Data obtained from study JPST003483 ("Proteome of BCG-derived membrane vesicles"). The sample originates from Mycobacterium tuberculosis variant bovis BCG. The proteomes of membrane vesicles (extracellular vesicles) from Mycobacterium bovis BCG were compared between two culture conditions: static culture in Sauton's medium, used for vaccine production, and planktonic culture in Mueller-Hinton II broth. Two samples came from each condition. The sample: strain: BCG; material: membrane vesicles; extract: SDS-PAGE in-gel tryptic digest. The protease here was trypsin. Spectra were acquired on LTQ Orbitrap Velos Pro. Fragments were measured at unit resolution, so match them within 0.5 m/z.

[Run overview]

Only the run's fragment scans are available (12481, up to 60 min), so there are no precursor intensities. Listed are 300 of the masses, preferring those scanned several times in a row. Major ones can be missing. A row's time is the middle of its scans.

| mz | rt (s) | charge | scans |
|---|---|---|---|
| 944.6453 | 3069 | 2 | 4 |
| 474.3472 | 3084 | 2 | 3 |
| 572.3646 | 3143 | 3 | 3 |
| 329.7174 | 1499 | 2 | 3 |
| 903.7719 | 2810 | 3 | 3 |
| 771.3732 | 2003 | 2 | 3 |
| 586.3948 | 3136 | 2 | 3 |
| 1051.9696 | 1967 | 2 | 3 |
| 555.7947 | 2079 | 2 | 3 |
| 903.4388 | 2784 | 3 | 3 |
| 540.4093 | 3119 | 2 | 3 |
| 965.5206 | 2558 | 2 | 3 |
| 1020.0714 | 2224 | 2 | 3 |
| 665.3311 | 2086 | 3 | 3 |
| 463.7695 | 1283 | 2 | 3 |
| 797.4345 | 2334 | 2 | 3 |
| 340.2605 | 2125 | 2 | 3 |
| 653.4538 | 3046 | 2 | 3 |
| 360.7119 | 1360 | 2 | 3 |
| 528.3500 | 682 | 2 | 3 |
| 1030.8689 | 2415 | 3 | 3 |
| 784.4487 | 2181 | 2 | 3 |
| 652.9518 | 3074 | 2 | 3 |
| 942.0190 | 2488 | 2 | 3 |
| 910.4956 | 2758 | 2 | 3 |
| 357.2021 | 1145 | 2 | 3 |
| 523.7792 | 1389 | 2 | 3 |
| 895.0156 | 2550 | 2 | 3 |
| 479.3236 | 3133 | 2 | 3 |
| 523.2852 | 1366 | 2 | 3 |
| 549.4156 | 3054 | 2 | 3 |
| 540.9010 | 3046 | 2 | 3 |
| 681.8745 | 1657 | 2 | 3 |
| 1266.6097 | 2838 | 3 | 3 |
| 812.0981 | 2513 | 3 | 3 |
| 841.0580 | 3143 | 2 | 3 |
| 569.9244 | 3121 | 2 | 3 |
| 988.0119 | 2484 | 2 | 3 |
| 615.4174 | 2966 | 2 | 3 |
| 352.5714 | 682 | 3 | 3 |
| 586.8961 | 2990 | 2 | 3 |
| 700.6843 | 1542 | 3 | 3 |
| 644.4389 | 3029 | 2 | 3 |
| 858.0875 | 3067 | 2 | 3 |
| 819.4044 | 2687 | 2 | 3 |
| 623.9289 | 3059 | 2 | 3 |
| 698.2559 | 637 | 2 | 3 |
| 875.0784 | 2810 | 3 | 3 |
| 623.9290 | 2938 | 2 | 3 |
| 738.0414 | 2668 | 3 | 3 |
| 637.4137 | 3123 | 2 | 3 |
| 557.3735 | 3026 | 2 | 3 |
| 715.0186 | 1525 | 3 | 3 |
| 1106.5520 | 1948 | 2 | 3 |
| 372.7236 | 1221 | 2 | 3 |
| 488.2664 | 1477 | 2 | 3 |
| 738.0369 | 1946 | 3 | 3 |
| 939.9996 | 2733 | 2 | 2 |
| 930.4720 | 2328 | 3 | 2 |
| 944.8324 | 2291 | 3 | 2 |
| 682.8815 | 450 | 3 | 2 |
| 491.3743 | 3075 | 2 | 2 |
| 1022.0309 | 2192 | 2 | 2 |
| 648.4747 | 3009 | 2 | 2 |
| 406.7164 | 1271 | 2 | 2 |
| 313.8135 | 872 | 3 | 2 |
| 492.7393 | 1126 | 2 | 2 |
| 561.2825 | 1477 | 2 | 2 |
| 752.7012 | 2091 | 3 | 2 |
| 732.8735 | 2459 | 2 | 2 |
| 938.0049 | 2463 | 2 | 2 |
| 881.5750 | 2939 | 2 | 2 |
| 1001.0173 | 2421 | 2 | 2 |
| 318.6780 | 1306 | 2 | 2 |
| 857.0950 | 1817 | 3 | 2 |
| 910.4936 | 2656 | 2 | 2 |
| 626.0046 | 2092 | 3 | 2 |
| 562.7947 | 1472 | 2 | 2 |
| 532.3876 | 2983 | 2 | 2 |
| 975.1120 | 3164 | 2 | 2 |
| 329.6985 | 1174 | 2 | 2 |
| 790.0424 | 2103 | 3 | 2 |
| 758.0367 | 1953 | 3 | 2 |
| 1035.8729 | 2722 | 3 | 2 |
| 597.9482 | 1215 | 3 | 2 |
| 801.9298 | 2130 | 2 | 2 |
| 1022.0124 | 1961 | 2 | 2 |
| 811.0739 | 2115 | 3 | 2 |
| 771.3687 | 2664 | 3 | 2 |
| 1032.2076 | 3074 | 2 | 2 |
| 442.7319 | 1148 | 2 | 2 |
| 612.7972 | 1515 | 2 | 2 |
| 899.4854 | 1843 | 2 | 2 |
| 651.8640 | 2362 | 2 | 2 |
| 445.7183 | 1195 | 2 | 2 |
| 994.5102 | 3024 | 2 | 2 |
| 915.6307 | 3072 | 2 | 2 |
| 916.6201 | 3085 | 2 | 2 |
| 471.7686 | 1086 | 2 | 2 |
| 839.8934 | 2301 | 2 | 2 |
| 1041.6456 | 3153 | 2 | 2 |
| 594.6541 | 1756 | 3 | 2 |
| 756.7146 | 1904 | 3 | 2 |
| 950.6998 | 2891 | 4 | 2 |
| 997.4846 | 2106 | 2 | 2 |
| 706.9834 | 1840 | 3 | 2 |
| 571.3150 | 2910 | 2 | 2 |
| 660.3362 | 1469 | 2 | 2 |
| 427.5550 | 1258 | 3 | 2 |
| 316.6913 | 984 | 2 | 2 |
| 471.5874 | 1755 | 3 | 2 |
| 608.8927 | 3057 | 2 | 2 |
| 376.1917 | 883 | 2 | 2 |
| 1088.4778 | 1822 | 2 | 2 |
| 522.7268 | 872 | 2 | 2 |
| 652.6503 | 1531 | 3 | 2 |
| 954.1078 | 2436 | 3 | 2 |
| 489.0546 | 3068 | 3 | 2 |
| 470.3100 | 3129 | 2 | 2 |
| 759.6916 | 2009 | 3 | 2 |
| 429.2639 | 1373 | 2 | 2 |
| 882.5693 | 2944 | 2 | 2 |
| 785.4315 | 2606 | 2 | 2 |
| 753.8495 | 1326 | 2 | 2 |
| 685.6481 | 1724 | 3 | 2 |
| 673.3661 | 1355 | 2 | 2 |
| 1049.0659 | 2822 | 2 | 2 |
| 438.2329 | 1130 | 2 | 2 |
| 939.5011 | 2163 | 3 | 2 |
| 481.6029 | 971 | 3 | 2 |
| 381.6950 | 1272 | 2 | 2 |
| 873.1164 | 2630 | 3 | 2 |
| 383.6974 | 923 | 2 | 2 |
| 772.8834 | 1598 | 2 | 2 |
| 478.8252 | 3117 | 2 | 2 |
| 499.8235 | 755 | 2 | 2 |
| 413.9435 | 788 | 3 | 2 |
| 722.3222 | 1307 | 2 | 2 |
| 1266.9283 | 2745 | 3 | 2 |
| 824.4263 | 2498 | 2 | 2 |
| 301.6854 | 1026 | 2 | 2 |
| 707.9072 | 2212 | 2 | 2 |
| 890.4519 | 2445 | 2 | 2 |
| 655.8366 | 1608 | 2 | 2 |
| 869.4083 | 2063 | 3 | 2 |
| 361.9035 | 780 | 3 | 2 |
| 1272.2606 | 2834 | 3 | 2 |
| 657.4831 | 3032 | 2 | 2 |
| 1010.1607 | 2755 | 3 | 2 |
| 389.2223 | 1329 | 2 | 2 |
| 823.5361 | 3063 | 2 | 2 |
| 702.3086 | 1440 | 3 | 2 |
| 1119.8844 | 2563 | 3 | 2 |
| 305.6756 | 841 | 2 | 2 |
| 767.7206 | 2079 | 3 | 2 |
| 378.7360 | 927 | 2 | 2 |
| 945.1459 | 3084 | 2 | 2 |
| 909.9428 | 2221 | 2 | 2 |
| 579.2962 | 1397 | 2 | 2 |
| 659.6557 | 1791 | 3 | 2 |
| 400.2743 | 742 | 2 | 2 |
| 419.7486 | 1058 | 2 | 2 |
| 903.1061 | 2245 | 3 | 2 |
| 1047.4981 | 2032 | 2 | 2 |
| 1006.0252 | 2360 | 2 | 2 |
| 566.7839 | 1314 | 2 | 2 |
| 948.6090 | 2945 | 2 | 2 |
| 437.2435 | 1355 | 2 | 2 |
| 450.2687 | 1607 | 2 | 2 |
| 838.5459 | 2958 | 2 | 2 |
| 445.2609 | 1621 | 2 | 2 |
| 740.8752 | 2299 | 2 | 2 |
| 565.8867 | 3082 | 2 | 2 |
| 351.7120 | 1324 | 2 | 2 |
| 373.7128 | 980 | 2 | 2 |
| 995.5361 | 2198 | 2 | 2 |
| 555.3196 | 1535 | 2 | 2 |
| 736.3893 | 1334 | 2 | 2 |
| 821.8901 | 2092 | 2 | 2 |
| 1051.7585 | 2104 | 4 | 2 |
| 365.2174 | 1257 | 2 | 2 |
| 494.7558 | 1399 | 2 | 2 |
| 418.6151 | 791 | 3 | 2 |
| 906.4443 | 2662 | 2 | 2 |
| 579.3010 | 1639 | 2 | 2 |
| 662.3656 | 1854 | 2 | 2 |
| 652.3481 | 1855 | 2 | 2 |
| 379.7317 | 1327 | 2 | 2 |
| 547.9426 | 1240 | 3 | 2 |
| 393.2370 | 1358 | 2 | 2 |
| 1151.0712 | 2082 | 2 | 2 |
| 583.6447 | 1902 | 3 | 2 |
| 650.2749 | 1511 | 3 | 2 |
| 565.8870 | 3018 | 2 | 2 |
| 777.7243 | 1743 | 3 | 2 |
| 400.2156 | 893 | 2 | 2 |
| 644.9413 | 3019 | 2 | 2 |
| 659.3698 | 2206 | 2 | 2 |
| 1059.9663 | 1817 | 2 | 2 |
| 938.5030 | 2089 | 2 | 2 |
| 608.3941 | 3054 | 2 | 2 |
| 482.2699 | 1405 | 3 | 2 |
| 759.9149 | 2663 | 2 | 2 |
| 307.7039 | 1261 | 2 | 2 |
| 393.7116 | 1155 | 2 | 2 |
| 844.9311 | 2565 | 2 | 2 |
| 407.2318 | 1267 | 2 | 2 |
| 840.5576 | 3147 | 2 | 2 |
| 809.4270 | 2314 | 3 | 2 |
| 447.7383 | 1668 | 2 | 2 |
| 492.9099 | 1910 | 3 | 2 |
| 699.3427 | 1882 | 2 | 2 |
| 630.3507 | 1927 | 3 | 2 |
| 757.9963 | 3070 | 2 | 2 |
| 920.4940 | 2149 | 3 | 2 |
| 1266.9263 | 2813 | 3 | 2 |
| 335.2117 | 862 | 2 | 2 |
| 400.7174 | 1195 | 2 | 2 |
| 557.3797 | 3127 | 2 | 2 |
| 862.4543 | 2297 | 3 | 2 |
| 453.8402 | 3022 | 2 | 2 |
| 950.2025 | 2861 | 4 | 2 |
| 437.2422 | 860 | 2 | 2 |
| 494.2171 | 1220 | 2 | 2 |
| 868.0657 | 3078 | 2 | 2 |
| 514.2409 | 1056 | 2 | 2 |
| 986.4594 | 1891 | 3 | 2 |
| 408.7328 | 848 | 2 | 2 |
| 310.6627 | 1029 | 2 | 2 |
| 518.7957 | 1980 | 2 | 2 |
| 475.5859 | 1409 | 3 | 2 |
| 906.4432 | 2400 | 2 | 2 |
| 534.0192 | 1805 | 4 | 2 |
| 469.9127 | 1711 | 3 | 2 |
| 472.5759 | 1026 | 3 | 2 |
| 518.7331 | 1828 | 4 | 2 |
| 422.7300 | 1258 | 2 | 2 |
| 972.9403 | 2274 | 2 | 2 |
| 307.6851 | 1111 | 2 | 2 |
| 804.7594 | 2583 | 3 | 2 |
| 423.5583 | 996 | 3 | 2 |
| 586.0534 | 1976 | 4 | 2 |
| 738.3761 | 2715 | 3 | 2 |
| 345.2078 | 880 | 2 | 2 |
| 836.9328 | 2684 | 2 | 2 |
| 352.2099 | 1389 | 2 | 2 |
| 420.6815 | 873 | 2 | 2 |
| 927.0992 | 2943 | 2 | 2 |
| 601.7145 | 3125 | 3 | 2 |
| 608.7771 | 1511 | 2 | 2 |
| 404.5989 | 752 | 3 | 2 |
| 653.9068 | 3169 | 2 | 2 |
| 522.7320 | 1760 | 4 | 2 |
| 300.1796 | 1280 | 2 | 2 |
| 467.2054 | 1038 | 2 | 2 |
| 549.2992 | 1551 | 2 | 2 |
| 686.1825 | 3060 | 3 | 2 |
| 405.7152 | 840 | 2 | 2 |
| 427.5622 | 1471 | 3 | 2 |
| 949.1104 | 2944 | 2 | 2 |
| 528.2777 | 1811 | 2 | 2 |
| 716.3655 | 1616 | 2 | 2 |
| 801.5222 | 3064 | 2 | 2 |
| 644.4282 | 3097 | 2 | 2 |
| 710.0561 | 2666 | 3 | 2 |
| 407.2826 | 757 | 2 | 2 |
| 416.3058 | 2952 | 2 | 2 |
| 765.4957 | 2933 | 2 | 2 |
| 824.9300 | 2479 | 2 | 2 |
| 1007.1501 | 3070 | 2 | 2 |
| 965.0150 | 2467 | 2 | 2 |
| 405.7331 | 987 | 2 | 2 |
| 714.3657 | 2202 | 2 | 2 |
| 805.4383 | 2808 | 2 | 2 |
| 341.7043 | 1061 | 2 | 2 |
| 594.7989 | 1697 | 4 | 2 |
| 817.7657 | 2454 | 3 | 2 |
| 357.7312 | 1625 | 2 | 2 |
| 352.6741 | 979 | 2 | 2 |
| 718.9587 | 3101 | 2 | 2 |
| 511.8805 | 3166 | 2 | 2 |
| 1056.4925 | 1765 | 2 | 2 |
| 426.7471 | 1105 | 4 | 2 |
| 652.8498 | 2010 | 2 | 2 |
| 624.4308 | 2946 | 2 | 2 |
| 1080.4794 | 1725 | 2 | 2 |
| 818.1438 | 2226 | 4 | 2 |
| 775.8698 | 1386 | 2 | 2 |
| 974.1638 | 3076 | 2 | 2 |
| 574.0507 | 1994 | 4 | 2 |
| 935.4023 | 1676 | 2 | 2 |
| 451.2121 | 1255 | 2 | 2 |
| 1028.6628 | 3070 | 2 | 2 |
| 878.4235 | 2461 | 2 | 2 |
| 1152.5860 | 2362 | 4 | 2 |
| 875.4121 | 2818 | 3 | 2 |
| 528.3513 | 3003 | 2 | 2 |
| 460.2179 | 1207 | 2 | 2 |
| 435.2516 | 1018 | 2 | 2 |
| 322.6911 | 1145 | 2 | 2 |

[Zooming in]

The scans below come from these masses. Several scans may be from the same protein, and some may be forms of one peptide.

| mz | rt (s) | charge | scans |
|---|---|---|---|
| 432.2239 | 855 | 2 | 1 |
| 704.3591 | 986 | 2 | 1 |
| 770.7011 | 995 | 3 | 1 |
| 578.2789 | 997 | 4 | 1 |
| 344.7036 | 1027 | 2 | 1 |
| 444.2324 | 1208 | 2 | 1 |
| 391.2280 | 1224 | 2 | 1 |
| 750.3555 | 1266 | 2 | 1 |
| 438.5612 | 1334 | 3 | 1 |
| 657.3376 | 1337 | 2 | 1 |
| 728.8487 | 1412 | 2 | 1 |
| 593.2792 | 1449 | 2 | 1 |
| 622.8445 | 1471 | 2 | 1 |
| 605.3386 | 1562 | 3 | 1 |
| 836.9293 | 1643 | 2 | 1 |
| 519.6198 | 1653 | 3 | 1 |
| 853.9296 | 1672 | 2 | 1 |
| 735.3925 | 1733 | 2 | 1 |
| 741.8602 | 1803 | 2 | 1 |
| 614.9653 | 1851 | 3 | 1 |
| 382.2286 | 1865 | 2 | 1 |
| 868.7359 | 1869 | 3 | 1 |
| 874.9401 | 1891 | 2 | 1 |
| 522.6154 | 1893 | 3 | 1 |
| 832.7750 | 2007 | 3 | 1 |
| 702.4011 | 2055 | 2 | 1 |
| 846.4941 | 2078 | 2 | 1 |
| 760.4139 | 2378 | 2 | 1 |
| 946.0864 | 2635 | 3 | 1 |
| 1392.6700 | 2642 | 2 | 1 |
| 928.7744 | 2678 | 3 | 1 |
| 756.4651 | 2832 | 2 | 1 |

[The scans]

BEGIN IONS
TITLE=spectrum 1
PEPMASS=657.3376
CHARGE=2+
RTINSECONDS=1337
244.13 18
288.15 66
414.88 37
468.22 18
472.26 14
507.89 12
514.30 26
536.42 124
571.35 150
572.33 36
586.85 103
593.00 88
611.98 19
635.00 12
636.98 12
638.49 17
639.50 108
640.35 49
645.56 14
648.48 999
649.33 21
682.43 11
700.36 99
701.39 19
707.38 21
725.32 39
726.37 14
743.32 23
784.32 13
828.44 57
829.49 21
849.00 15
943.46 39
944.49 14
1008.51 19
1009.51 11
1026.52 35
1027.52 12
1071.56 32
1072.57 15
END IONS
Labelled peaks: 288.15 y2 +LR; 514.30 y4 +PE; 571.35 y5 +G; 700.36 y6 +E; 828.44 y7 +K; 414.88 y7(2+); 943.46 y8 +D; 1071.56 y10 +GA; 536.42 y10(2+); 593.00 y11(2+) +I; 743.32 b7; 1026.52 b10 +GPE; 725.32 b7-18; 648.48 precursor-18(2+); 572.33 y5 M+1; 701.39 y6 M+1; 829.49 y7 M+1; 944.49 y8 M+1; 1027.52 b10 M+1; 1072.57 y10 M+1
Proposed peptide: EIGADKEGPELR
Est. probability: 99%
From: Succinate dehydrogenase flavoprotein subunit (J8J21_06310, A0AB73YC34)

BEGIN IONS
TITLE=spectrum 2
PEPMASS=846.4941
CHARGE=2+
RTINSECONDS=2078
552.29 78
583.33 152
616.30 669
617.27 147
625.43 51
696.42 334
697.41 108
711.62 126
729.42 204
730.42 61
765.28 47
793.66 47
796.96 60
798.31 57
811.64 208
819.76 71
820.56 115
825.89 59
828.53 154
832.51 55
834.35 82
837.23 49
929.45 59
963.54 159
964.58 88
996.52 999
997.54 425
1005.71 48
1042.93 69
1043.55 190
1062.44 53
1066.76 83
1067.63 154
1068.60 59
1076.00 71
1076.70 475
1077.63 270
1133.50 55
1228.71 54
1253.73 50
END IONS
Labelled peaks: 616.30 y6; 729.42 y7 +L; 828.53 y8 +V; 996.52 y10 +PA; 1067.63 y11 +A; 796.96 y16(2+); 625.43 b6; 696.42 b7 +A; 963.54 b10 +PAV; 1076.70 b11 +L; 617.27 y6 M+1; 697.41 b7 M+1; 730.42 y7 M+1; 964.58 b10 M+1; 997.54 y10 M+1; 1068.60 y11 M+1; 1077.63 b11 M+1
Proposed peptide: VILLDAAPAVLPPM[Oxidation]GAK
Est. probability: 99%
From: Type II NADH:quinone oxidoreductase Ndh (ndh, P95160)

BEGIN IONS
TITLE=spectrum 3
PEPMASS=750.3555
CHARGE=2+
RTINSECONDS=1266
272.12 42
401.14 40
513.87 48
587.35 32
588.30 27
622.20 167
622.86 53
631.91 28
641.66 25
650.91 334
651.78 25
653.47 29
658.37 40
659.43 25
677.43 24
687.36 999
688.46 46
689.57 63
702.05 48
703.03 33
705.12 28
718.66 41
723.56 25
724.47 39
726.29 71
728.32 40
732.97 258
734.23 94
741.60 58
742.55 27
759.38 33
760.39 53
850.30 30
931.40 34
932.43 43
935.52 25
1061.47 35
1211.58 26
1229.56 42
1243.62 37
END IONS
Labelled peaks: 272.12 y2 +PR; 401.14 y3 +E; 587.35 y4 +E[Carbamidomethyl]; 658.37 y5 +A; 759.38 y6 +T; 931.40 y8 +TA
Proposed peptide: EAPAAETATAE[Carbamidomethyl]EPR
Est. probability: 35%
From: Lipid uptake coordinator A (lucA, O69690), if the peptide is right

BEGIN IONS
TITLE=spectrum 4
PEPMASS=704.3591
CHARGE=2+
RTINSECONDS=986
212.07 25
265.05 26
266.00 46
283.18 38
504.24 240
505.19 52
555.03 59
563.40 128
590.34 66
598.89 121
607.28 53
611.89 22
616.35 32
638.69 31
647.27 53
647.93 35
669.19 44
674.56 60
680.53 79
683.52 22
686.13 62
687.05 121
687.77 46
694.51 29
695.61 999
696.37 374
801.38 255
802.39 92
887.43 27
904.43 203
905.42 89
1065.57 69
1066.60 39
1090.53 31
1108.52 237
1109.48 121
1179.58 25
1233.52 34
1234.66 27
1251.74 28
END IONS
Labelled peaks: 504.24 y6; 801.38 y9 +PAE; 563.40 y12(2+) +PAR; 598.89 y13(2+) +A; 647.27 y14(2+) +P; 212.07 b2 +NP; 283.18 b3 +A; 607.28 b6 +PAR; 904.43 b9 +PAE; 1233.52 b14; 616.35 y7-17; 1108.52 y12-17; 1179.58 y13-17; 265.05 b3-18; 266.00 b3-17; 590.34 b6-17; 887.43 b9-17; 695.61 precursor-18(2+); 505.19 y6 M+1; 802.39 y9 M+1; 905.42 b9 M+1; 1109.48 y12-17 M+1; 1234.66 b14 M+1
Proposed peptide: NPAPARPAEGGAGSR
Est. probability: 90%
From: Uncharacterized protein Rv0007 (Rv0007, P9WMA7)

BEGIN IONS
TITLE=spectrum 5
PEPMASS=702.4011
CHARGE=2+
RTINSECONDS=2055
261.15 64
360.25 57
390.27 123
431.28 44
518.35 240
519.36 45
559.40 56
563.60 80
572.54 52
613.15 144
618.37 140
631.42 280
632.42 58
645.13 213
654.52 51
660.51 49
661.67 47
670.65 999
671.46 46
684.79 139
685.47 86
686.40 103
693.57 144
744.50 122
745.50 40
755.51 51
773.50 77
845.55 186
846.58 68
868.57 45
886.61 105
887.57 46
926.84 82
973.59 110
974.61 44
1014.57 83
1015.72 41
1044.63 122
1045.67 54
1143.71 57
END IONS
Labelled peaks: 390.27 y3 +TNR; 518.35 y4 +Q; 631.42 y5 +L; 744.50 y6 +L; 845.55 y7 +T; 973.59 y8 +Q; 1044.63 y9 +A; 1143.71 y10 +V; 572.54 y10(2+); 261.15 b2 +LF; 360.25 b3 +V; 431.28 b4 +A; 559.40 b5 +Q; 660.51 b6 +T; 773.50 b7 +L; 886.61 b8 +L; 1014.57 b9 +Q; 563.60 y10-18(2+); 755.51 b7-18; 868.57 b8-18; 693.57 precursor-18(2+); 519.36 y4 M+1; 846.58 y7 M+1; 887.57 b8 M+1; 974.61 y8 M+1; 1015.72 b9 M+1; 1045.67 y9 M+1
Proposed peptide: LFVAQTLLQTNR
Est. probability: 99%
From: Probable doxorubicin resistance ABC transporter permease protein DrrC (drrC, P9WG21)

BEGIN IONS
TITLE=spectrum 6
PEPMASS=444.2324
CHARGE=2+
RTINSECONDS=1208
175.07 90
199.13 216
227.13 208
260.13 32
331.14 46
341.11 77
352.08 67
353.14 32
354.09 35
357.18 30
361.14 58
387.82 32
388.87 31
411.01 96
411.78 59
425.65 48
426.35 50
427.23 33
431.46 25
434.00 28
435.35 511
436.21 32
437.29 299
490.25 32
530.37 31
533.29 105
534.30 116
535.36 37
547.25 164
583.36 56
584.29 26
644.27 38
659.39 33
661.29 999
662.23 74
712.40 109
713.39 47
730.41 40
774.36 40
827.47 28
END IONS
Labelled peaks: 175.07 y1 +R; 361.14 y3 +GE; 490.25 y4 +E; 547.25 y5 +G; 661.29 y6 +N; 331.14 y6(2+); 774.36 y7 +L; 387.82 y7(2+); 227.13 b2 +LL; 341.11 b3 +N; 584.29 b6 +GEG; 644.27 y6-17; 199.13 a2; 435.35 precursor-18(2+); 662.23 y6 M+1
Proposed peptide: LLNGEGER
Est. probability: 99%
From: Succinate dehydrogenase flavoprotein subunit (J8J21_06310, A0AB73YC34)

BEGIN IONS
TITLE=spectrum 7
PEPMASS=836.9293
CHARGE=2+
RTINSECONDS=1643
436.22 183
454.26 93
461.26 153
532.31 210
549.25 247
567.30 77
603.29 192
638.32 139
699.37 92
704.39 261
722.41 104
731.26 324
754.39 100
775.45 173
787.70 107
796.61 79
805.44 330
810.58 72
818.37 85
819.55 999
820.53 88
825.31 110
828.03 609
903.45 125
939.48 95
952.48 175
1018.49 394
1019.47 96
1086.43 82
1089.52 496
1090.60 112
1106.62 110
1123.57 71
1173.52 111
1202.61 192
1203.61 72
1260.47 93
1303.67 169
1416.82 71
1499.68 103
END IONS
Labelled peaks: 461.26 y5; 532.31 y6 +A; 603.29 y7 +A; 704.39 y8 +T; 775.45 y9 +A; 903.45 y10 +Q; 1018.49 y11 +D; 1089.52 y12 +A; 1202.61 y13 +L; 1303.67 y14 +T; 1416.82 y15 +L; 454.26 b4-17; 567.30 b5-17; 638.32 b6-17; 952.48 b9-17; 1123.57 b11-18; 828.03 precursor-18(2+); 1019.47 y11 M+1; 1090.60 y12 M+1; 1203.61 y13 M+1
Proposed peptide: [Carbamidomethyl]-QALTLADQATAAGDAAK
Est. probability: 35%
From: PspA protein (pspA, P9WHP5), if the peptide is right

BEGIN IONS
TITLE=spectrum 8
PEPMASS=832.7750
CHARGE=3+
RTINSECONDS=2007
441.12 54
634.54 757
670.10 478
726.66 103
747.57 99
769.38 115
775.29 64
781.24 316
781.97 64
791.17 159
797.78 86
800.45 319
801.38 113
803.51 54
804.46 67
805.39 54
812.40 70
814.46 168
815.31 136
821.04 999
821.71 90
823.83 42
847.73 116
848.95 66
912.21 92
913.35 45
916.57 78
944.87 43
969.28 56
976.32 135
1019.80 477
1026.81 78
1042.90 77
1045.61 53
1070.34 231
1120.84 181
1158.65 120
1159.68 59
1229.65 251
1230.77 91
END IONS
Labelled peaks: 800.45 y8; 634.54 y12(2+); 670.10 y13(2+) +A; 726.66 y14(2+) +L; 791.17 y15(2+) +E; 847.73 y16(2+) +I; 912.21 y17(2+) +E; 976.32 y18(2+) +Q; 1019.80 y19(2+) +S; 1070.34 y20(2+) +T; 1120.84 y21(2+) +T; 747.57 y21(3+); 781.24 y22(3+) +T; 803.51 b7; 916.57 b8 +I; 1045.61 b9 +E; 1158.65 b10 +L; 1229.65 b11 +A; 781.97 y15-18(2+); 801.38 y8 M+1; 1159.68 b10 M+1; 1230.77 b11 M+1
Proposed peptide: [Acetyl]-ITTTSQEIELAPTRLPGSQNAAR
Est. probability: 99%
From: Probable doxorubicin resistance ABC transporter permease protein DrrC (drrC, P9WG21)

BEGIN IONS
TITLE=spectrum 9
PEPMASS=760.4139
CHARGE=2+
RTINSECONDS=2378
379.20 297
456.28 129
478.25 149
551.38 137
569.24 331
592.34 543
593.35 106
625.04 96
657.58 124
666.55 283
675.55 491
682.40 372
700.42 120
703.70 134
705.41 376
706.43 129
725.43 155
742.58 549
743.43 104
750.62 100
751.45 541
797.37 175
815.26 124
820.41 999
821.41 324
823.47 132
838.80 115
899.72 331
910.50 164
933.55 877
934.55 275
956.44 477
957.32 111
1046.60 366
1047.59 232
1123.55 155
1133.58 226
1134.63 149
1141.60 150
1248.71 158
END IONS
Labelled peaks: 379.20 y3 +FGR; 478.25 y4 +V; 592.34 y5 +N; 705.41 y6 +I; 820.41 y7 +D; 933.55 y8 +L; 1046.60 y9 +L; 1133.58 y10 +S; 1248.71 y11 +N[Deamidated]; 625.04 y11(2+); 675.55 y12(2+) +T; 700.42 b7; 1141.60 b11; 666.55 y12-18(2+); 456.28 b5-18; 569.24 b6-18; 682.40 b7-18; 797.37 b8-18; 910.50 b9-18; 1123.55 b11-18; 751.45 precursor-18(2+); 593.35 y5 M+1; 706.43 y6 M+1; 821.41 y7 M+1; 934.55 y8 M+1; 1047.59 y9 M+1; 1134.63 y10 M+1
Proposed peptide: LGTN[Deamidated]SLLDINVFGR
Est. probability: 90%
From: Succinate dehydrogenase flavoprotein subunit (J8J21_06310, A0AB73YC34)

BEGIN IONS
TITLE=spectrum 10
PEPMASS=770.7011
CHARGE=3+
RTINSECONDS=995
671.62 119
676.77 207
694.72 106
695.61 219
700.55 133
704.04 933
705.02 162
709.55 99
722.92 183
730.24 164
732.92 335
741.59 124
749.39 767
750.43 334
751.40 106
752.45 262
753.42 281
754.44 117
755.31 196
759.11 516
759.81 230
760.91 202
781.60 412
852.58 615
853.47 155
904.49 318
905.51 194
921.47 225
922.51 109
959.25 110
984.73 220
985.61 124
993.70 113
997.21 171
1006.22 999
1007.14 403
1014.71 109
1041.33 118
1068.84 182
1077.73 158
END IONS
Labelled peaks: 749.39 y9; 921.47 y11 +GD; 704.04 y17(2+); 852.58 y20(2+) +PAE; 1014.71 y23(2+) +PAR; 732.92 y25(3+) +PA; 904.49 b9; 695.61 b15(2+); 781.60 b17(2+) +GD; 1068.84 b25(2+); 750.43 y9 M+1; 905.51 b9 M+1; 922.51 y11 M+1
Proposed peptide: NPAPARPAEGGAGSRGDSAAGSSGGR
Est. probability: 90%
From: Uncharacterized protein Rv0007 (Rv0007, P9WMA7)

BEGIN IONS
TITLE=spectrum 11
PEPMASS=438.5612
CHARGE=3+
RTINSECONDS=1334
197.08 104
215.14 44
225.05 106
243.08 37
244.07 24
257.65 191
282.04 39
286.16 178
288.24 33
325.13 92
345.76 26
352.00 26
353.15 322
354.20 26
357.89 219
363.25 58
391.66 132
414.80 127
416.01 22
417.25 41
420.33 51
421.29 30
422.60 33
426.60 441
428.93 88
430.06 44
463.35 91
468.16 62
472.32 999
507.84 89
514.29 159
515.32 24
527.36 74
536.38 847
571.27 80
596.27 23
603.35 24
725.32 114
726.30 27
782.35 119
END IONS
The same neutral mass as scan 1, at another charge and at about the same time. The peaks in common include that scan's y2, y4, y5, y7(2+) and y10(2+).
Labelled peaks: 288.24 y2 +LR; 417.25 y3 +E; 514.29 y4 +P; 257.65 y4(2+); 571.27 y5 +G; 286.16 y5(2+); 414.80 y7(2+) +KE; 472.32 y8(2+) +D; 507.84 y9(2+) +A; 536.38 y10(2+) +G; 357.89 y10(3+); 243.08 b2 +EI; 463.35 y8-18(2+); 225.05 b2-18; 353.15 b4-18; 468.16 b5-18; 596.27 b6-18; 725.32 b7-18; 782.35 b8-18; 391.66 b8-18(2+); 215.14 a2; 354.20 b4-18 M+1; 515.32 y4 M+1; 726.30 b7-18 M+1
Proposed peptide: EIGADKEGPELR
Est. probability: 99%
From: Succinate dehydrogenase flavoprotein subunit (J8J21_06310, A0AB73YC34)

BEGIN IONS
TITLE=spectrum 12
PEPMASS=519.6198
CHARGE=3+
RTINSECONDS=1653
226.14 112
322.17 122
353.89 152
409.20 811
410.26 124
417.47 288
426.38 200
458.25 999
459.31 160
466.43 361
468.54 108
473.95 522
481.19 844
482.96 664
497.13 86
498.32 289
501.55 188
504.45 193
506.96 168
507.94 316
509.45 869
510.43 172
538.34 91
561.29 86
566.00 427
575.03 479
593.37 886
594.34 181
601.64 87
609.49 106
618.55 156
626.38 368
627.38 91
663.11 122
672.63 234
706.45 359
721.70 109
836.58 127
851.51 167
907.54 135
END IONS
Labelled peaks: 322.17 y2 +M[Oxidation]R; 409.20 y3 +S; 593.37 y5 +AL; 706.45 y6 +L; 466.43 y8(2+) +PQ; 226.14 b2 +KP; 626.38 b6; 851.51 b8 +PQ; 426.38 b8(2+); 482.96 b9(2+) +L; 575.03 b11(2+) +AL; 618.55 b12(2+) +S; 473.95 b9-18(2+); 509.45 b10-18(2+); 566.00 b11-18(2+); 353.89 y6(2+) or b7-17(2+); 410.26 y3 M+1; 594.34 y5 M+1; 627.38 b6 M+1
Proposed peptide: KPELGTPQLALSM[Oxidation]R
Est. probability: 99%
From: Lipid uptake coordinator A (lucA, O69690)

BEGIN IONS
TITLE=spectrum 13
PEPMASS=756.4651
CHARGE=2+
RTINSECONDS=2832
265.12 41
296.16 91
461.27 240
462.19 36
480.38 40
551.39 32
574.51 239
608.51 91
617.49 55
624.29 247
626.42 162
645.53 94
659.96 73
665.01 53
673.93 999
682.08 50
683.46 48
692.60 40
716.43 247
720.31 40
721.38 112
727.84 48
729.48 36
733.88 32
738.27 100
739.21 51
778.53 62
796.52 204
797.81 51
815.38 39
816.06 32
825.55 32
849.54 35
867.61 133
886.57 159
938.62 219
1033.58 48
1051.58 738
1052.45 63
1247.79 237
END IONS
Labelled peaks: 265.12 y2 +VF; 461.27 y4 +PV; 574.51 y5 +L; 645.53 y6 +A; 716.43 y7 +A; 886.57 y9 +GL; 626.42 b7; 683.46 b8 +G; 796.52 b9 +L; 867.61 b10 +A; 938.62 b11 +A; 1051.58 b12 +L; 1247.79 b14 +PV; 608.51 b7-18; 778.53 b9-18; 849.54 b10-18; 1033.58 b12-18; 462.19 y4 M+1; 1052.45 b12 M+1
Proposed peptide: IATGALVGLAALPVVF
Est. probability: 90%
From: Lipid uptake coordinator A (lucA, O69690)

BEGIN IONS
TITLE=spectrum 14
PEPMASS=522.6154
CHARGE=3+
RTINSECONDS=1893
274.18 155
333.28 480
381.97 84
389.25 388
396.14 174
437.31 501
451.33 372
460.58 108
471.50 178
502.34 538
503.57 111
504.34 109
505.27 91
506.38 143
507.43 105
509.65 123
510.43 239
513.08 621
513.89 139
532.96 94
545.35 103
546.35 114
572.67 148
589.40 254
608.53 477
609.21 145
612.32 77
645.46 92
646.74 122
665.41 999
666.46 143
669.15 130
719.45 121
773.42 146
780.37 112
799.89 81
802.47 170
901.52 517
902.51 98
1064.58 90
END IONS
Labelled peaks: 274.18 y2 +VR; 389.25 y3 +D; 502.34 y4 +I; 665.41 y5 +Y; 333.28 y5(2+); 719.45 y12(2+); 396.14 b5; 802.47 b8 +KDY; 901.52 b9 +V; 451.33 b9(2+); 1064.58 b10 +Y; 532.96 b10(2+); 589.40 b11(2+) +I; 646.74 b12(2+) +D; 506.38 b6-18; 666.46 y5 M+1; 902.51 b9 M+1
Proposed peptide: GAGPLKDYVYIDVR
Est. probability: 99%
From: Succinate dehydrogenase flavoprotein subunit (J8J21_06310, A0AB73YC34)

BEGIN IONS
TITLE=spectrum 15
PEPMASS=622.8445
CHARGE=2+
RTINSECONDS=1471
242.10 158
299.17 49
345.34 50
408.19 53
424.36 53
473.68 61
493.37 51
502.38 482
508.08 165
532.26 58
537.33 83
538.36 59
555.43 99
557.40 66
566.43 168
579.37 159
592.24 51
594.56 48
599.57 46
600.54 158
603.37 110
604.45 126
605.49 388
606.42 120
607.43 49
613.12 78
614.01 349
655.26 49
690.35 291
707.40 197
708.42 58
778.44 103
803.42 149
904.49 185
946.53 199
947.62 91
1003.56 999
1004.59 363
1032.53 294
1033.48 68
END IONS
Labelled peaks: 345.34 y3 +VAR; 579.37 y5 +AY; 707.40 y6 +Q; 778.44 y7 +A; 946.53 y9 +PA; 473.68 y9(2+); 1003.56 y10 +G; 502.38 y10(2+); 566.43 y11(2+) +Q; 242.10 b2 +IQ; 299.17 b3 +G; 538.36 b6 +PAA; 690.35 y6-17; 614.01 precursor-18(2+); 708.42 y6 M+1; 947.62 y9 M+1; 1004.59 y10 M+1
Proposed peptide: IQGPAAQAYVAR
Est. probability: 99%
From: Uncharacterized protein (A4S10_01329, A0A0E9AG97)

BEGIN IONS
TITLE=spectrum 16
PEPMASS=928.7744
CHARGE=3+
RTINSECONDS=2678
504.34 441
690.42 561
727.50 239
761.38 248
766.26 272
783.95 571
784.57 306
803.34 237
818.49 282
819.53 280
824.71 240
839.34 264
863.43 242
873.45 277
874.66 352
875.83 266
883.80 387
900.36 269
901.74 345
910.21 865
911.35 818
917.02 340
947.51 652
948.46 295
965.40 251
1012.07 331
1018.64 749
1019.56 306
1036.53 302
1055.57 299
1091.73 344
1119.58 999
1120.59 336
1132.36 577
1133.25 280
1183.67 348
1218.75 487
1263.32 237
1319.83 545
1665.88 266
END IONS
Labelled peaks: 504.34 y4; 690.42 y6 +SV; 818.49 y7 +Q; 947.51 y8 +E; 1018.64 y9 +A; 1119.58 y10 +T; 1218.75 y11 +V; 766.26 y14(2+) +AQL; 965.40 b9; 1036.53 b10 +A; 1183.67 b11 +F; 727.50 b14(2+) +AAQ; 783.95 b15(2+) +L; 1665.88 b16 +V; 883.80 b17(2+) +T; 1091.73 b21(2+); 1263.32 b24(2+) +VED; 1319.83 b25(2+) +L; 824.71 b16-18(2+); 1132.36 b22-18(2+); 1019.56 y9 M+1; 1120.59 y10 M+1
Proposed peptide: ATEYN[Deamidated]NAAEAFAAQLVTAEQSVEDLK
Est. probability: 40%
Alternative assignments: ATEYNN[Deamidated]AAEAFAAQLVTAEQSVEDLK, probability 40%
From: PspA protein (pspA, P9WHP5)

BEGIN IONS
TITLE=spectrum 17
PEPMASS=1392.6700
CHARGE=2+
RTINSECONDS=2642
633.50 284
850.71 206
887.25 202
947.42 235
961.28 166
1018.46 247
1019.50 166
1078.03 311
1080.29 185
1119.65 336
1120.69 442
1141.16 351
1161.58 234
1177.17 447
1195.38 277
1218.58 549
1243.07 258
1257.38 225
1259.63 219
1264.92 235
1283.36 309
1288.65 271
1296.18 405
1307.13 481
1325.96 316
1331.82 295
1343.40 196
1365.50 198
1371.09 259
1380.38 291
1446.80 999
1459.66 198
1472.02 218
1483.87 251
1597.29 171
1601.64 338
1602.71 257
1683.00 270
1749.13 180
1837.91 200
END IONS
Labelled peaks: 1119.65 y10; 1218.58 y11 +V; 1331.82 y12 +L; 1459.66 y13 +Q; 1601.64 y15 +AA; 1837.91 b18; 947.42 y8 or b9-18; 1018.46 y9 or b10-18; 1602.71 y15 M+1
Proposed peptide: ATEYNN[Deamidated]AAEAFAAQLVTAEQSVEDLK
Est. probability: 40%
Alternative assignments: ATEYN[Deamidated]NAAEAFAAQLVTAEQSVEDLK, probability 35%; ATEYNNAAEAFAAQLVTAEQSVEDLK isolated at M+1, probability 10%
From: PspA protein (pspA, P9WHP5)

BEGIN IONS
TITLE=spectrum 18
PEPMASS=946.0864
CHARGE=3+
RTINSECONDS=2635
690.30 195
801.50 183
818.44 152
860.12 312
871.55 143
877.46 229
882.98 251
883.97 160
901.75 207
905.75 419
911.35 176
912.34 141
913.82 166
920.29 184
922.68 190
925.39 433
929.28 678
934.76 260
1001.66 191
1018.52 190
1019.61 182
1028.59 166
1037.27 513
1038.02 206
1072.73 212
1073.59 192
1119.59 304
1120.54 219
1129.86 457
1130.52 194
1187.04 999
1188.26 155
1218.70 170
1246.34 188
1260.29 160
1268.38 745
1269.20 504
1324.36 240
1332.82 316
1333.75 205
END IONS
Labelled peaks: 690.30 y6; 818.44 y7 +Q; 1018.52 y9 +AE; 1119.59 y10 +T; 1218.70 y11 +V; 1001.66 y18(2+); 1037.27 y19(2+) +A; 1072.73 y20(2+) +A; 1129.86 y21(2+) +N; 1268.38 y23(2+) +YN; 1332.82 y24(2+) +E; 801.50 y15(2+) or y7-17; 1120.54 y10 M+1
Proposed peptide: ATEYNNAAEAFAAQLVTAEQSVEDLK + an iron(III) ion in place of three protons (+52.911 Da) (site open)
Est. probability: 40%
From: PspA protein (pspA, P9WHP5), if the peptide is right

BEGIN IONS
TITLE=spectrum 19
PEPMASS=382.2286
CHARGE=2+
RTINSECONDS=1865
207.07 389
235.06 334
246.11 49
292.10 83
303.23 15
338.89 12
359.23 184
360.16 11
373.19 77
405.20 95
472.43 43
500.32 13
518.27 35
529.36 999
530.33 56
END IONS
Labelled peaks: 246.11 y2 +AR; 359.23 y3 +L; 472.43 y4 +L; 529.36 y5 +G; 235.06 b2 +SF; 292.10 b3 +G; 405.20 b4 +L; 518.27 b5 +L; 207.07 a2; 373.19 precursor-18(2+); 360.16 y3 M+1; 530.33 y5 M+1
Proposed peptide: SFGLLAR
Est. probability: 99%
From: Probable doxorubicin resistance ABC transporter permease protein DrrC (drrC, P9WG21)

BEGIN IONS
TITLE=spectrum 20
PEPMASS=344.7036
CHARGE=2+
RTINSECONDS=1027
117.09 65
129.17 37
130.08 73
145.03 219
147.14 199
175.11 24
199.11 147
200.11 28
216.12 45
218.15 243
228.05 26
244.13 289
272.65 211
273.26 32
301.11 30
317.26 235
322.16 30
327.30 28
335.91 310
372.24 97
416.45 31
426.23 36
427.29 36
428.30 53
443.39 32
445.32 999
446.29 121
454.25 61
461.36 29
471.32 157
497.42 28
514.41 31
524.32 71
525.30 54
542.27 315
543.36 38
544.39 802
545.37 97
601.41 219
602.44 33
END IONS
Labelled peaks: 147.14 y1 +K; 218.15 y2 +A; 317.26 y3 +V; 445.32 y4 +Q; 544.39 y5 +V; 272.65 y5(2+); 601.41 y6 +G; 145.03 b2 +SG; 244.13 b3 +V; 372.24 b4 +Q; 471.32 b5 +V; 542.27 b6 +A; 129.17 y1-18; 130.08 y1-17; 428.30 y4-17; 454.25 b5-17; 524.32 b6-18; 117.09 a2; 216.12 a3; 335.91 precursor-18(2+); 446.29 y4 M+1; 543.36 b6 M+1; 545.37 y5 M+1; 602.44 y6 M+1
Proposed peptide: SGVQVAK
Est. probability: 99%
From: Lipid uptake coordinator A (lucA, O69690)

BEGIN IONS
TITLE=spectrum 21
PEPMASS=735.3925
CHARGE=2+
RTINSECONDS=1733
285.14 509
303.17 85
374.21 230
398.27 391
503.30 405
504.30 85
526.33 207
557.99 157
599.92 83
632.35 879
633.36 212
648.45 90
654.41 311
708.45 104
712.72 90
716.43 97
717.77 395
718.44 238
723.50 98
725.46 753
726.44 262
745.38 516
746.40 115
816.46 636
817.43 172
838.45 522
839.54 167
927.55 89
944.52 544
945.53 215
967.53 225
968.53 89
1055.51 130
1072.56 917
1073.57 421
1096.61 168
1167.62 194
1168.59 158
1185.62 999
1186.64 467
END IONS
Labelled peaks: 303.17 y2 +QR; 374.21 y3 +A; 503.30 y4 +E; 632.35 y5 +E; 745.38 y6 +I; 816.46 y7 +A; 944.52 y8 +Q; 1072.56 y9 +Q; 1185.62 y10 +I; 285.14 b2 +[Carbamidomethyl]-VQ; 398.27 b3 +I; 526.33 b4 +Q; 654.41 b5 +Q; 725.46 b6 +A; 838.45 b7 +I; 967.53 b8 +E; 1096.61 b9 +E; 1167.62 b10 +A; 927.55 y8-17; 1055.51 y9-17; 708.45 b6-17; 504.30 y4 M+1; 633.36 y5 M+1; 746.40 y6 M+1; 817.43 y7 M+1; 839.54 b7 M+1; 945.53 y8 M+1; 968.53 b8 M+1; 1073.57 y9 M+1; 1186.64 y10 M+1
Proposed peptide: [Carbamidomethyl]-VQIQQAIEEAQR
Est. probability: 70%
From: PspA protein (pspA, P9WHP5), if the peptide is right

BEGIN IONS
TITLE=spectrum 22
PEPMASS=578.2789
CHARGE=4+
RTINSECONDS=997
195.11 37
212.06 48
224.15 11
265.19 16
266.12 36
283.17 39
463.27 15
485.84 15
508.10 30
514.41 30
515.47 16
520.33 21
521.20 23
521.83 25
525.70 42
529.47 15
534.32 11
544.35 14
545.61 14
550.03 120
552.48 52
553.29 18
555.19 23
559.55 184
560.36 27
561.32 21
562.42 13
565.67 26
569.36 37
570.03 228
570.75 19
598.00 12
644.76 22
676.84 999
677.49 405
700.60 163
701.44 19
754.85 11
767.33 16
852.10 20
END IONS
Labelled peaks: 520.33 y6; 676.84 y23(3+); 700.60 y24(3+) +A; 212.06 b2 +NP; 283.17 b3 +A; 195.11 b2-17; 266.12 b3-17
Proposed peptide: NPAPARPAEGGAGSRGDSAAGSSGGR
Est. probability: 90%
From: Uncharacterized protein Rv0007 (Rv0007, P9WMA7)

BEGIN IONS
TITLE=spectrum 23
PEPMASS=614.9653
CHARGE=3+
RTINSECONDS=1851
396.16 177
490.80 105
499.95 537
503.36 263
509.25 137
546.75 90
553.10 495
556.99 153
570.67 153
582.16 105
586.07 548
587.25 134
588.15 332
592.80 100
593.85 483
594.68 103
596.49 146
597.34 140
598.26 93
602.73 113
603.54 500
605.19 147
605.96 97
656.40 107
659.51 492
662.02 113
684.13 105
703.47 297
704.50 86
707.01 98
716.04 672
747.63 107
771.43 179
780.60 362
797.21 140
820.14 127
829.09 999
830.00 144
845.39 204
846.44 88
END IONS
Labelled peaks: 503.36 y5; 703.47 y7 +SL; 499.95 y10(2+) +TGH; 586.07 y12(2+) +GD; 659.51 y13(2+) +M[Oxidation]; 716.04 y14(2+) +L; 780.60 y15(2+) +E; 829.09 y16(2+) +P; 553.10 y16(3+); 845.39 b7; 662.02 b12-18(2+); 704.50 y7 M+1; 846.44 b7 M+1
Proposed peptide: WPELM[Oxidation]GDTGHSLGTGLR
Est. probability: 99%
From: Lipid uptake coordinator A (lucA, O69690)

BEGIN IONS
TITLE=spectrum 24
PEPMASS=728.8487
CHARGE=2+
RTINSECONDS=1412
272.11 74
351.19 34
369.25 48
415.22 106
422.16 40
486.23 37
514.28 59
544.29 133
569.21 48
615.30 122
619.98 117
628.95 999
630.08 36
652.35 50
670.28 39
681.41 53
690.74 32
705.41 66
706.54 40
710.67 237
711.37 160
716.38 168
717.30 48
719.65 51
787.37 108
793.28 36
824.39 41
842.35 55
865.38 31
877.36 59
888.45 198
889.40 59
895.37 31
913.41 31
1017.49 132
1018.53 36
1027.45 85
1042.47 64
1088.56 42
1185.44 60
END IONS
Labelled peaks: 272.11 y2 +PR; 415.22 y3 +E[Methyl]; 544.29 y4 +E; 615.30 y5 +A; 716.38 y6 +T; 787.37 y7 +A; 888.45 y8 +T; 1017.49 y9 +E; 1088.56 y10 +A; 628.95 y12(2+) +PA; 369.25 b4; 569.21 b6 +AE; 670.28 b7 +T; 842.35 b9 +AT; 913.41 b10 +A; 1042.47 b11 +E; 1185.44 b12 +E[Methyl]; 619.98 y12-18(2+); 351.19 b4-18; 422.16 b5-18; 652.35 b7-18; 824.39 b9-18; 895.37 b10-18; 717.30 y6 M+1; 889.40 y8 M+1; 1018.53 y9 M+1
Proposed peptide: EAPAAETATAEE[Methyl]PR
Est. probability: 90%
From: Lipid uptake coordinator A (lucA, O69690)

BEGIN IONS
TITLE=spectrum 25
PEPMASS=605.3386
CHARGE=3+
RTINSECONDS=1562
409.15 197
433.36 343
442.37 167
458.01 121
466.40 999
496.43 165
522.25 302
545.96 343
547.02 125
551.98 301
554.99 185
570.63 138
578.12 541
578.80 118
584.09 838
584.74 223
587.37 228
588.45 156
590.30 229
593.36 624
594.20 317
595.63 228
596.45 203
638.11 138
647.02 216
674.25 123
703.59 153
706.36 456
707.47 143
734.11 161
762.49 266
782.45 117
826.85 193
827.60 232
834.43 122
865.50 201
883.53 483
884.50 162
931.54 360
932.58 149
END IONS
Compared with scan 12, the neutral mass is about 257.16 Da heavier. Recurring here: scan 12's y3, y5, y6 and y8(2+). Moved by the same mass, divided by the ion's charge: that scan's b6 to 883.53 (b8 here), b8(2+) to 554.99 (b10(2+) here), b11(2+) to 703.59 (b13(2+) here).
Labelled peaks: 409.15 y3 +SM[Oxidation]R; 522.25 y4 +L; 593.36 y5 +A; 706.36 y6 +L; 834.43 y7 +Q; 931.54 y8 +P; 466.40 y8(2+); 782.45 b7; 883.53 b8 +T; 442.37 b8(2+); 554.99 b10(2+) +PQ; 647.02 b12(2+) +LA; 703.59 b13(2+) +L; 865.50 b8-18; 433.36 b8-18(2+); 638.11 b12-18(2+); 594.20 y5 M+1; 884.50 b8 M+1; 932.58 y8 M+1
Proposed peptide: TRKPELGTPQLALSM[Oxidation]R
Est. probability: 90%
From: Lipid uptake coordinator A (lucA, O69690)

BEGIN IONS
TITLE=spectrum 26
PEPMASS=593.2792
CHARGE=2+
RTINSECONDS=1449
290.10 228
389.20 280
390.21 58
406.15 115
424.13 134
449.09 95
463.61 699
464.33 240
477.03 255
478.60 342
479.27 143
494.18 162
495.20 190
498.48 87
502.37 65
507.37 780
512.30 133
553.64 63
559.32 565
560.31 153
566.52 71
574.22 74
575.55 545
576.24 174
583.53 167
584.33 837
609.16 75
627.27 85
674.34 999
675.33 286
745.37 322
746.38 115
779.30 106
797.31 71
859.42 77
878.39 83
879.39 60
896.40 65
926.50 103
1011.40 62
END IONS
Labelled peaks: 290.10 y2 +DR; 389.20 y3 +V; 502.37 y4 +L; 559.32 y5 +G; 674.34 y6 +D; 745.37 y7 +A; 859.42 y8 +N; 478.60 y9(2+) +P; 507.37 y10(2+) +G; 512.30 b6; 627.27 b7 +D; 797.31 b9 +GL; 896.40 b10 +V; 1011.40 b11 +D; 498.48 y10-18(2+); 424.13 b5-17; 494.18 b6-18; 495.20 b6-17; 609.16 b7-18; 779.30 b9-18; 878.39 b10-18; 584.33 precursor-18(2+); 390.21 y3 M+1; 560.31 y5 M+1; 675.33 y6 M+1; 746.38 y7 M+1
Proposed peptide: GDGPNADGLVDR
Est. probability: 99%
From: Uncharacterized protein Rv0007 (Rv0007, P9WMA7)

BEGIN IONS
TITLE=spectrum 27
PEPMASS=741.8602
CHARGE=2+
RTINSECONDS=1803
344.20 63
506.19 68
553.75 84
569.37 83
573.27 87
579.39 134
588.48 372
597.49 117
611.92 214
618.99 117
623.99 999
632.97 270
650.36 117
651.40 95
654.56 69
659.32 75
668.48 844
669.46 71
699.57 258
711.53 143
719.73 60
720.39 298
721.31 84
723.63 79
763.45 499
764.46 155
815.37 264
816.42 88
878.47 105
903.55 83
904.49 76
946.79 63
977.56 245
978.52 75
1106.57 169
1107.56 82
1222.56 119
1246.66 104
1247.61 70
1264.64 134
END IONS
Labelled peaks: 506.19 y5; 720.39 y7 +DV; 579.39 b6; 650.36 b7 +A; 763.45 b8 +I; 878.47 b9 +D; 977.56 b10 +V; 1106.57 b11 +E; 597.49 b12(2+) +S; 1264.64 b13 +A; 632.97 b13(2+); 668.48 b14(2+) +A; 815.37 y8-18; 588.48 b12-18(2+); 1246.66 b13-18; 623.99 b13-18(2+); 659.32 b14-18(2+); 721.31 y7 M+1; 764.46 b8 M+1; 816.42 y8-18 M+1; 978.52 b10 M+1; 1107.56 b11 M+1; 1247.61 b13-18 M+1
Proposed peptide: DGAHVVAIDVESAAE
Est. probability: 99%
From: 3-oxoacyl-[acyl-carrier-protein] reductase [NADH] (fabG4, I6Y778)

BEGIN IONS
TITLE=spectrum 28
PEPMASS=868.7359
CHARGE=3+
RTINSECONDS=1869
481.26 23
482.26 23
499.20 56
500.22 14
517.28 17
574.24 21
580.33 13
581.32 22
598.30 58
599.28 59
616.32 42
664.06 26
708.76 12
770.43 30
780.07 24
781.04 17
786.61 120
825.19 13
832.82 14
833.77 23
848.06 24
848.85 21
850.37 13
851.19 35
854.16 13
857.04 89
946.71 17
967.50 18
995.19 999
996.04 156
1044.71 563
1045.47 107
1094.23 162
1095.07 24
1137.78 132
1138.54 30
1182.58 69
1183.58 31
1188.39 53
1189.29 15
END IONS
Labelled peaks: 780.07 y15(2+); 995.19 y19(2+); 1044.71 y20(2+) +V; 1094.23 y21(2+) +V; 1137.78 y22(2+) +S; 616.32 b6; 770.43 b8 +PG; 786.61 y23-18(3+); 499.20 b5-18; 598.30 b6-18; 599.28 b6-17; 500.22 b5-18 M+1
Proposed peptide: DNTSVVPGLYAAGEC[Carbamidomethyl]AC[Carbamidomethyl]VSVHGANR
Est. probability: 90%
From: Succinate dehydrogenase flavoprotein subunit (J8J21_06310, A0AB73YC34)

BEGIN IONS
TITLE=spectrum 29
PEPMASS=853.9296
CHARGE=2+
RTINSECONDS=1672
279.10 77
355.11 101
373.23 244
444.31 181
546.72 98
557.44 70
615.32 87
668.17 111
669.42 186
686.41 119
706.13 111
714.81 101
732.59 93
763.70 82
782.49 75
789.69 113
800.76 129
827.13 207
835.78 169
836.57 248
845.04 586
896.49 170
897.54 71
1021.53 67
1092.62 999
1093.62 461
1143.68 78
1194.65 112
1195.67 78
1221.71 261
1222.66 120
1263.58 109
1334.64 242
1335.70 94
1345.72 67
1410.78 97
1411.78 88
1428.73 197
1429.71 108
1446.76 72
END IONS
Labelled peaks: 373.23 y3 +PTR; 444.31 y4 +A; 557.44 y5 +L; 686.41 y6 +E; 1143.68 y10; 1345.72 y12 +TT; 1446.76 y13 +T; 1021.53 b9; 1263.58 b11 +EL; 1334.64 b12 +A; 669.42 y6-17; 782.49 y7-17; 1428.73 y13-18; 845.04 precursor-18(2+); 1335.70 b12 M+1
Proposed peptide: M[Oxidation]ITTTSQEIELAPTR
Est. probability: 90%
From: Probable doxorubicin resistance ABC transporter permease protein DrrC (drrC, P9WG21)

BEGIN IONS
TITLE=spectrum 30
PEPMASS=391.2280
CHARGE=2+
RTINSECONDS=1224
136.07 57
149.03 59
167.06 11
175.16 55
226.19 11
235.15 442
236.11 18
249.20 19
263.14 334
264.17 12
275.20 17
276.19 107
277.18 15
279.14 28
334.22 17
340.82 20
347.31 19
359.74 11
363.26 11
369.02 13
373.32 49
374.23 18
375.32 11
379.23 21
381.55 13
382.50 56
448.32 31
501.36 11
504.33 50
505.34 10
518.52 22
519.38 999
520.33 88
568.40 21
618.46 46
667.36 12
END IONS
Labelled peaks: 448.32 y4; 519.38 y5 +A; 618.46 y6 +V; 263.14 b2 +YV; 504.33 b5-18; 235.15 a2; 382.50 precursor-18(2+); 505.34 b5-18 M+1; 520.33 y5 M+1
Proposed peptide: YVASTIK
Est. probability: 95%
From: Type II NADH:quinone oxidoreductase Ndh (ndh, P95160)

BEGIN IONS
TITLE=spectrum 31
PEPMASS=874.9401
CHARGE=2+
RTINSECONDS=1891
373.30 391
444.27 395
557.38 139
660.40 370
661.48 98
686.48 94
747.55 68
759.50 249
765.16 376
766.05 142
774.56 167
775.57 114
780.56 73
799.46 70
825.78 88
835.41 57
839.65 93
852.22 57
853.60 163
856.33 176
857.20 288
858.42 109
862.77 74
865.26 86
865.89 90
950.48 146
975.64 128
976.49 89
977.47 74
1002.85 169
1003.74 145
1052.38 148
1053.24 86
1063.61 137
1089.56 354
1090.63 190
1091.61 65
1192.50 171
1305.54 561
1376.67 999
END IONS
Relative to scan 29, this peptide measures about 42.02 Da heavier. The peaks in common include that scan's y3, y4, y5 and y6. Shifted by that mass: scan 29's b9 to 1063.61, b11 to 1305.54, b12 to 1376.67.
Labelled peaks: 373.30 y3 +PTR; 444.27 y4 +A; 557.38 y5 +L; 686.48 y6 +E; 799.46 y7 +I; 780.56 y14(2+); 950.48 b8; 1063.61 b9 +I; 1192.50 b10 +E; 1305.54 b11 +L; 1376.67 b12 +A; 865.89 precursor-18(2+)
Proposed peptide: [Acetyl]-M[Oxidation]ITTTSQEIELAPTR
Est. probability: 90%
From: Probable doxorubicin resistance ABC transporter permease protein DrrC (drrC, P9WG21)

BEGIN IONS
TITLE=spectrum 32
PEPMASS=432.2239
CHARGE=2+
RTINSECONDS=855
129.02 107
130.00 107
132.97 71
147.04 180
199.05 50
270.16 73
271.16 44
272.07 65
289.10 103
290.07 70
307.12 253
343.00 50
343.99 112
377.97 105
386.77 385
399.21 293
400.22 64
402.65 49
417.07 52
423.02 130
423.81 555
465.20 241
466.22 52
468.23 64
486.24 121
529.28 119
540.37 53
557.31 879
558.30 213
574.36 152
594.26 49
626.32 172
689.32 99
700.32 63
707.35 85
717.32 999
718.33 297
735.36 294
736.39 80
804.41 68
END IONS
Labelled peaks: 147.04 y1 +K; 307.12 y2 +C[Carbamidomethyl]; 465.20 y4 +SA; 594.26 y5 +E; 707.35 y6 +I; 270.16 b2 +RI; 399.21 b3 +E; 486.24 b4 +S; 557.31 b5 +A; 717.32 b6 +C[Carbamidomethyl]; 289.10 y2-18; 468.23 b4-18; 540.37 b5-17; 700.32 b6-17; 529.28 a5; 129.02 a1 or y1-18; 689.32 y6-18 or a6; 423.02 precursor-18(2+); 400.22 b3 M+1; 466.22 y4 M+1; 558.30 b5 M+1; 718.33 b6 M+1
Proposed peptide: RIESAC[Carbamidomethyl]K
Est. probability: 99%
From: Type II NADH:quinone oxidoreductase Ndh (ndh, P95160)

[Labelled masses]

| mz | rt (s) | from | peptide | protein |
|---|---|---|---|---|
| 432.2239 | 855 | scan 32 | RIESAC[Carbamidomethyl]K | ndh |
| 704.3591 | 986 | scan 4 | NPAPARPAEGGAGSR | Rv0007 |
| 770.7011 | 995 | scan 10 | NPAPARPAEGGAGSRGDSAAGSSGGR | Rv0007 |
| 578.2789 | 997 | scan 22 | NPAPARPAEGGAGSRGDSAAGSSGGR | Rv0007 |
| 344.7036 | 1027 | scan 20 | SGVQVAK | lucA |
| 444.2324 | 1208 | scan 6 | LLNGEGER | Succinate dehydrogenase flavoprotein subunit (A0AB73YC34) |
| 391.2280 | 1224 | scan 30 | YVASTIK | ndh |
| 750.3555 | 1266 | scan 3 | EAPAAETATAE[Carbamidomethyl]EPR (only a guess) | lucA, if the peptide is right |
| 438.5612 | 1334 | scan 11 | EIGADKEGPELR | Succinate dehydrogenase flavoprotein subunit (A0AB73YC34) |
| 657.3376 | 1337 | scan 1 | EIGADKEGPELR | Succinate dehydrogenase flavoprotein subunit (A0AB73YC34) |
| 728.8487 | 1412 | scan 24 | EAPAAETATAEE[Methyl]PR | lucA |
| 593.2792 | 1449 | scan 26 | GDGPNADGLVDR | Rv0007 |
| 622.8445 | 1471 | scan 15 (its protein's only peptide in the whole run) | IQGPAAQAYVAR | Uncharacterized protein (A0A0E9AG97) (rests on one peptide) |
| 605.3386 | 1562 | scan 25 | TRKPELGTPQLALSM[Oxidation]R | lucA |
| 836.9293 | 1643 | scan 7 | [Carbamidomethyl]-QALTLADQATAAGDAAK (only a guess) | pspA, if the peptide is right |
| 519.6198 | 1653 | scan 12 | KPELGTPQLALSM[Oxidation]R | lucA |
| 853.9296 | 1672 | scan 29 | M[Oxidation]ITTTSQEIELAPTR | drrC |
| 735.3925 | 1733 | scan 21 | [Carbamidomethyl]-VQIQQAIEEAQR (uncertain) | pspA, if the peptide is right |
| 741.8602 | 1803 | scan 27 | DGAHVVAIDVESAAE | fabG4 |
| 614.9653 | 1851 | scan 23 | WPELM[Oxidation]GDTGHSLGTGLR | lucA |
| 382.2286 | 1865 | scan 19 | SFGLLAR | drrC |
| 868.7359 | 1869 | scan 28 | DNTSVVPGLYAAGEC[Carbamidomethyl]AC[Carbamidomethyl]VSVHGANR | Succinate dehydrogenase flavoprotein subunit (A0AB73YC34) |
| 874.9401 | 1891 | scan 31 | [Acetyl]-M[Oxidation]ITTTSQEIELAPTR | drrC |
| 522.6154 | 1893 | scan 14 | GAGPLKDYVYIDVR | Succinate dehydrogenase flavoprotein subunit (A0AB73YC34) |
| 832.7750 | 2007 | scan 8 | [Acetyl]-ITTTSQEIELAPTRLPGSQNAAR | drrC |
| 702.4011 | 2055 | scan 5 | LFVAQTLLQTNR | drrC |
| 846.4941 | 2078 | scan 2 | VILLDAAPAVLPPM[Oxidation]GAK | ndh |
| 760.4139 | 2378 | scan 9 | LGTN[Deamidated]SLLDINVFGR | Succinate dehydrogenase flavoprotein subunit (A0AB73YC34) |
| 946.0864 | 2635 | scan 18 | ATEYNNAAEAFAAQLVTAEQSVEDLK with an iron(III) ion in place of three protons (+52.911 Da) (unlocalised) (only a guess) | pspA, if the peptide is right |
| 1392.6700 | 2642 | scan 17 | ATEYNN[Deamidated]AAEAFAAQLVTAEQSVEDLK (modification uncertain) | pspA |
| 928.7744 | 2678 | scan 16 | ATEYN[Deamidated]NAAEAFAAQLVTAEQSVEDLK (site uncertain) | pspA |
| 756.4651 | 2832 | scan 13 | IATGALVGLAALPVVF | lucA |

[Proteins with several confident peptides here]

- Scans 1, 6, 9, 11, 14 and 28: 5 peptides of Succinate dehydrogenase flavoprotein subunit (J8J21_06310, A0AB73YC34). These scans cover residues 265-272, 303-316, 371-409 and 557-568 of its 590 residues.
- Scans 2, 30 and 32: 3 peptides of Type II NADH:quinone oxidoreductase Ndh (ndh, P95160). These scans cover residues 211-227, 268-274 and 342-348 of its 463 residues.
- Scans 4, 10, 22 and 26: 3 peptides of Uncharacterized protein Rv0007 (Rv0007, P9WMA7). These scans cover residues 13-24 and 140-165 of its 304 residues.
- Scans 5, 8, 19, 29 and 31: 4 peptides of Probable doxorubicin resistance ABC transporter permease protein DrrC (drrC, P9WG21). These scans cover residues 1-36 and 107-113 of its 276 residues.
- Scans 12, 13, 20, 23, 24 and 25: 6 peptides of Lipid uptake coordinator A (lucA, O69690). These scans cover residues 29-61, 66-81, 211-224 and 245-251 of its 254 residues. Scan 3 may belong here too.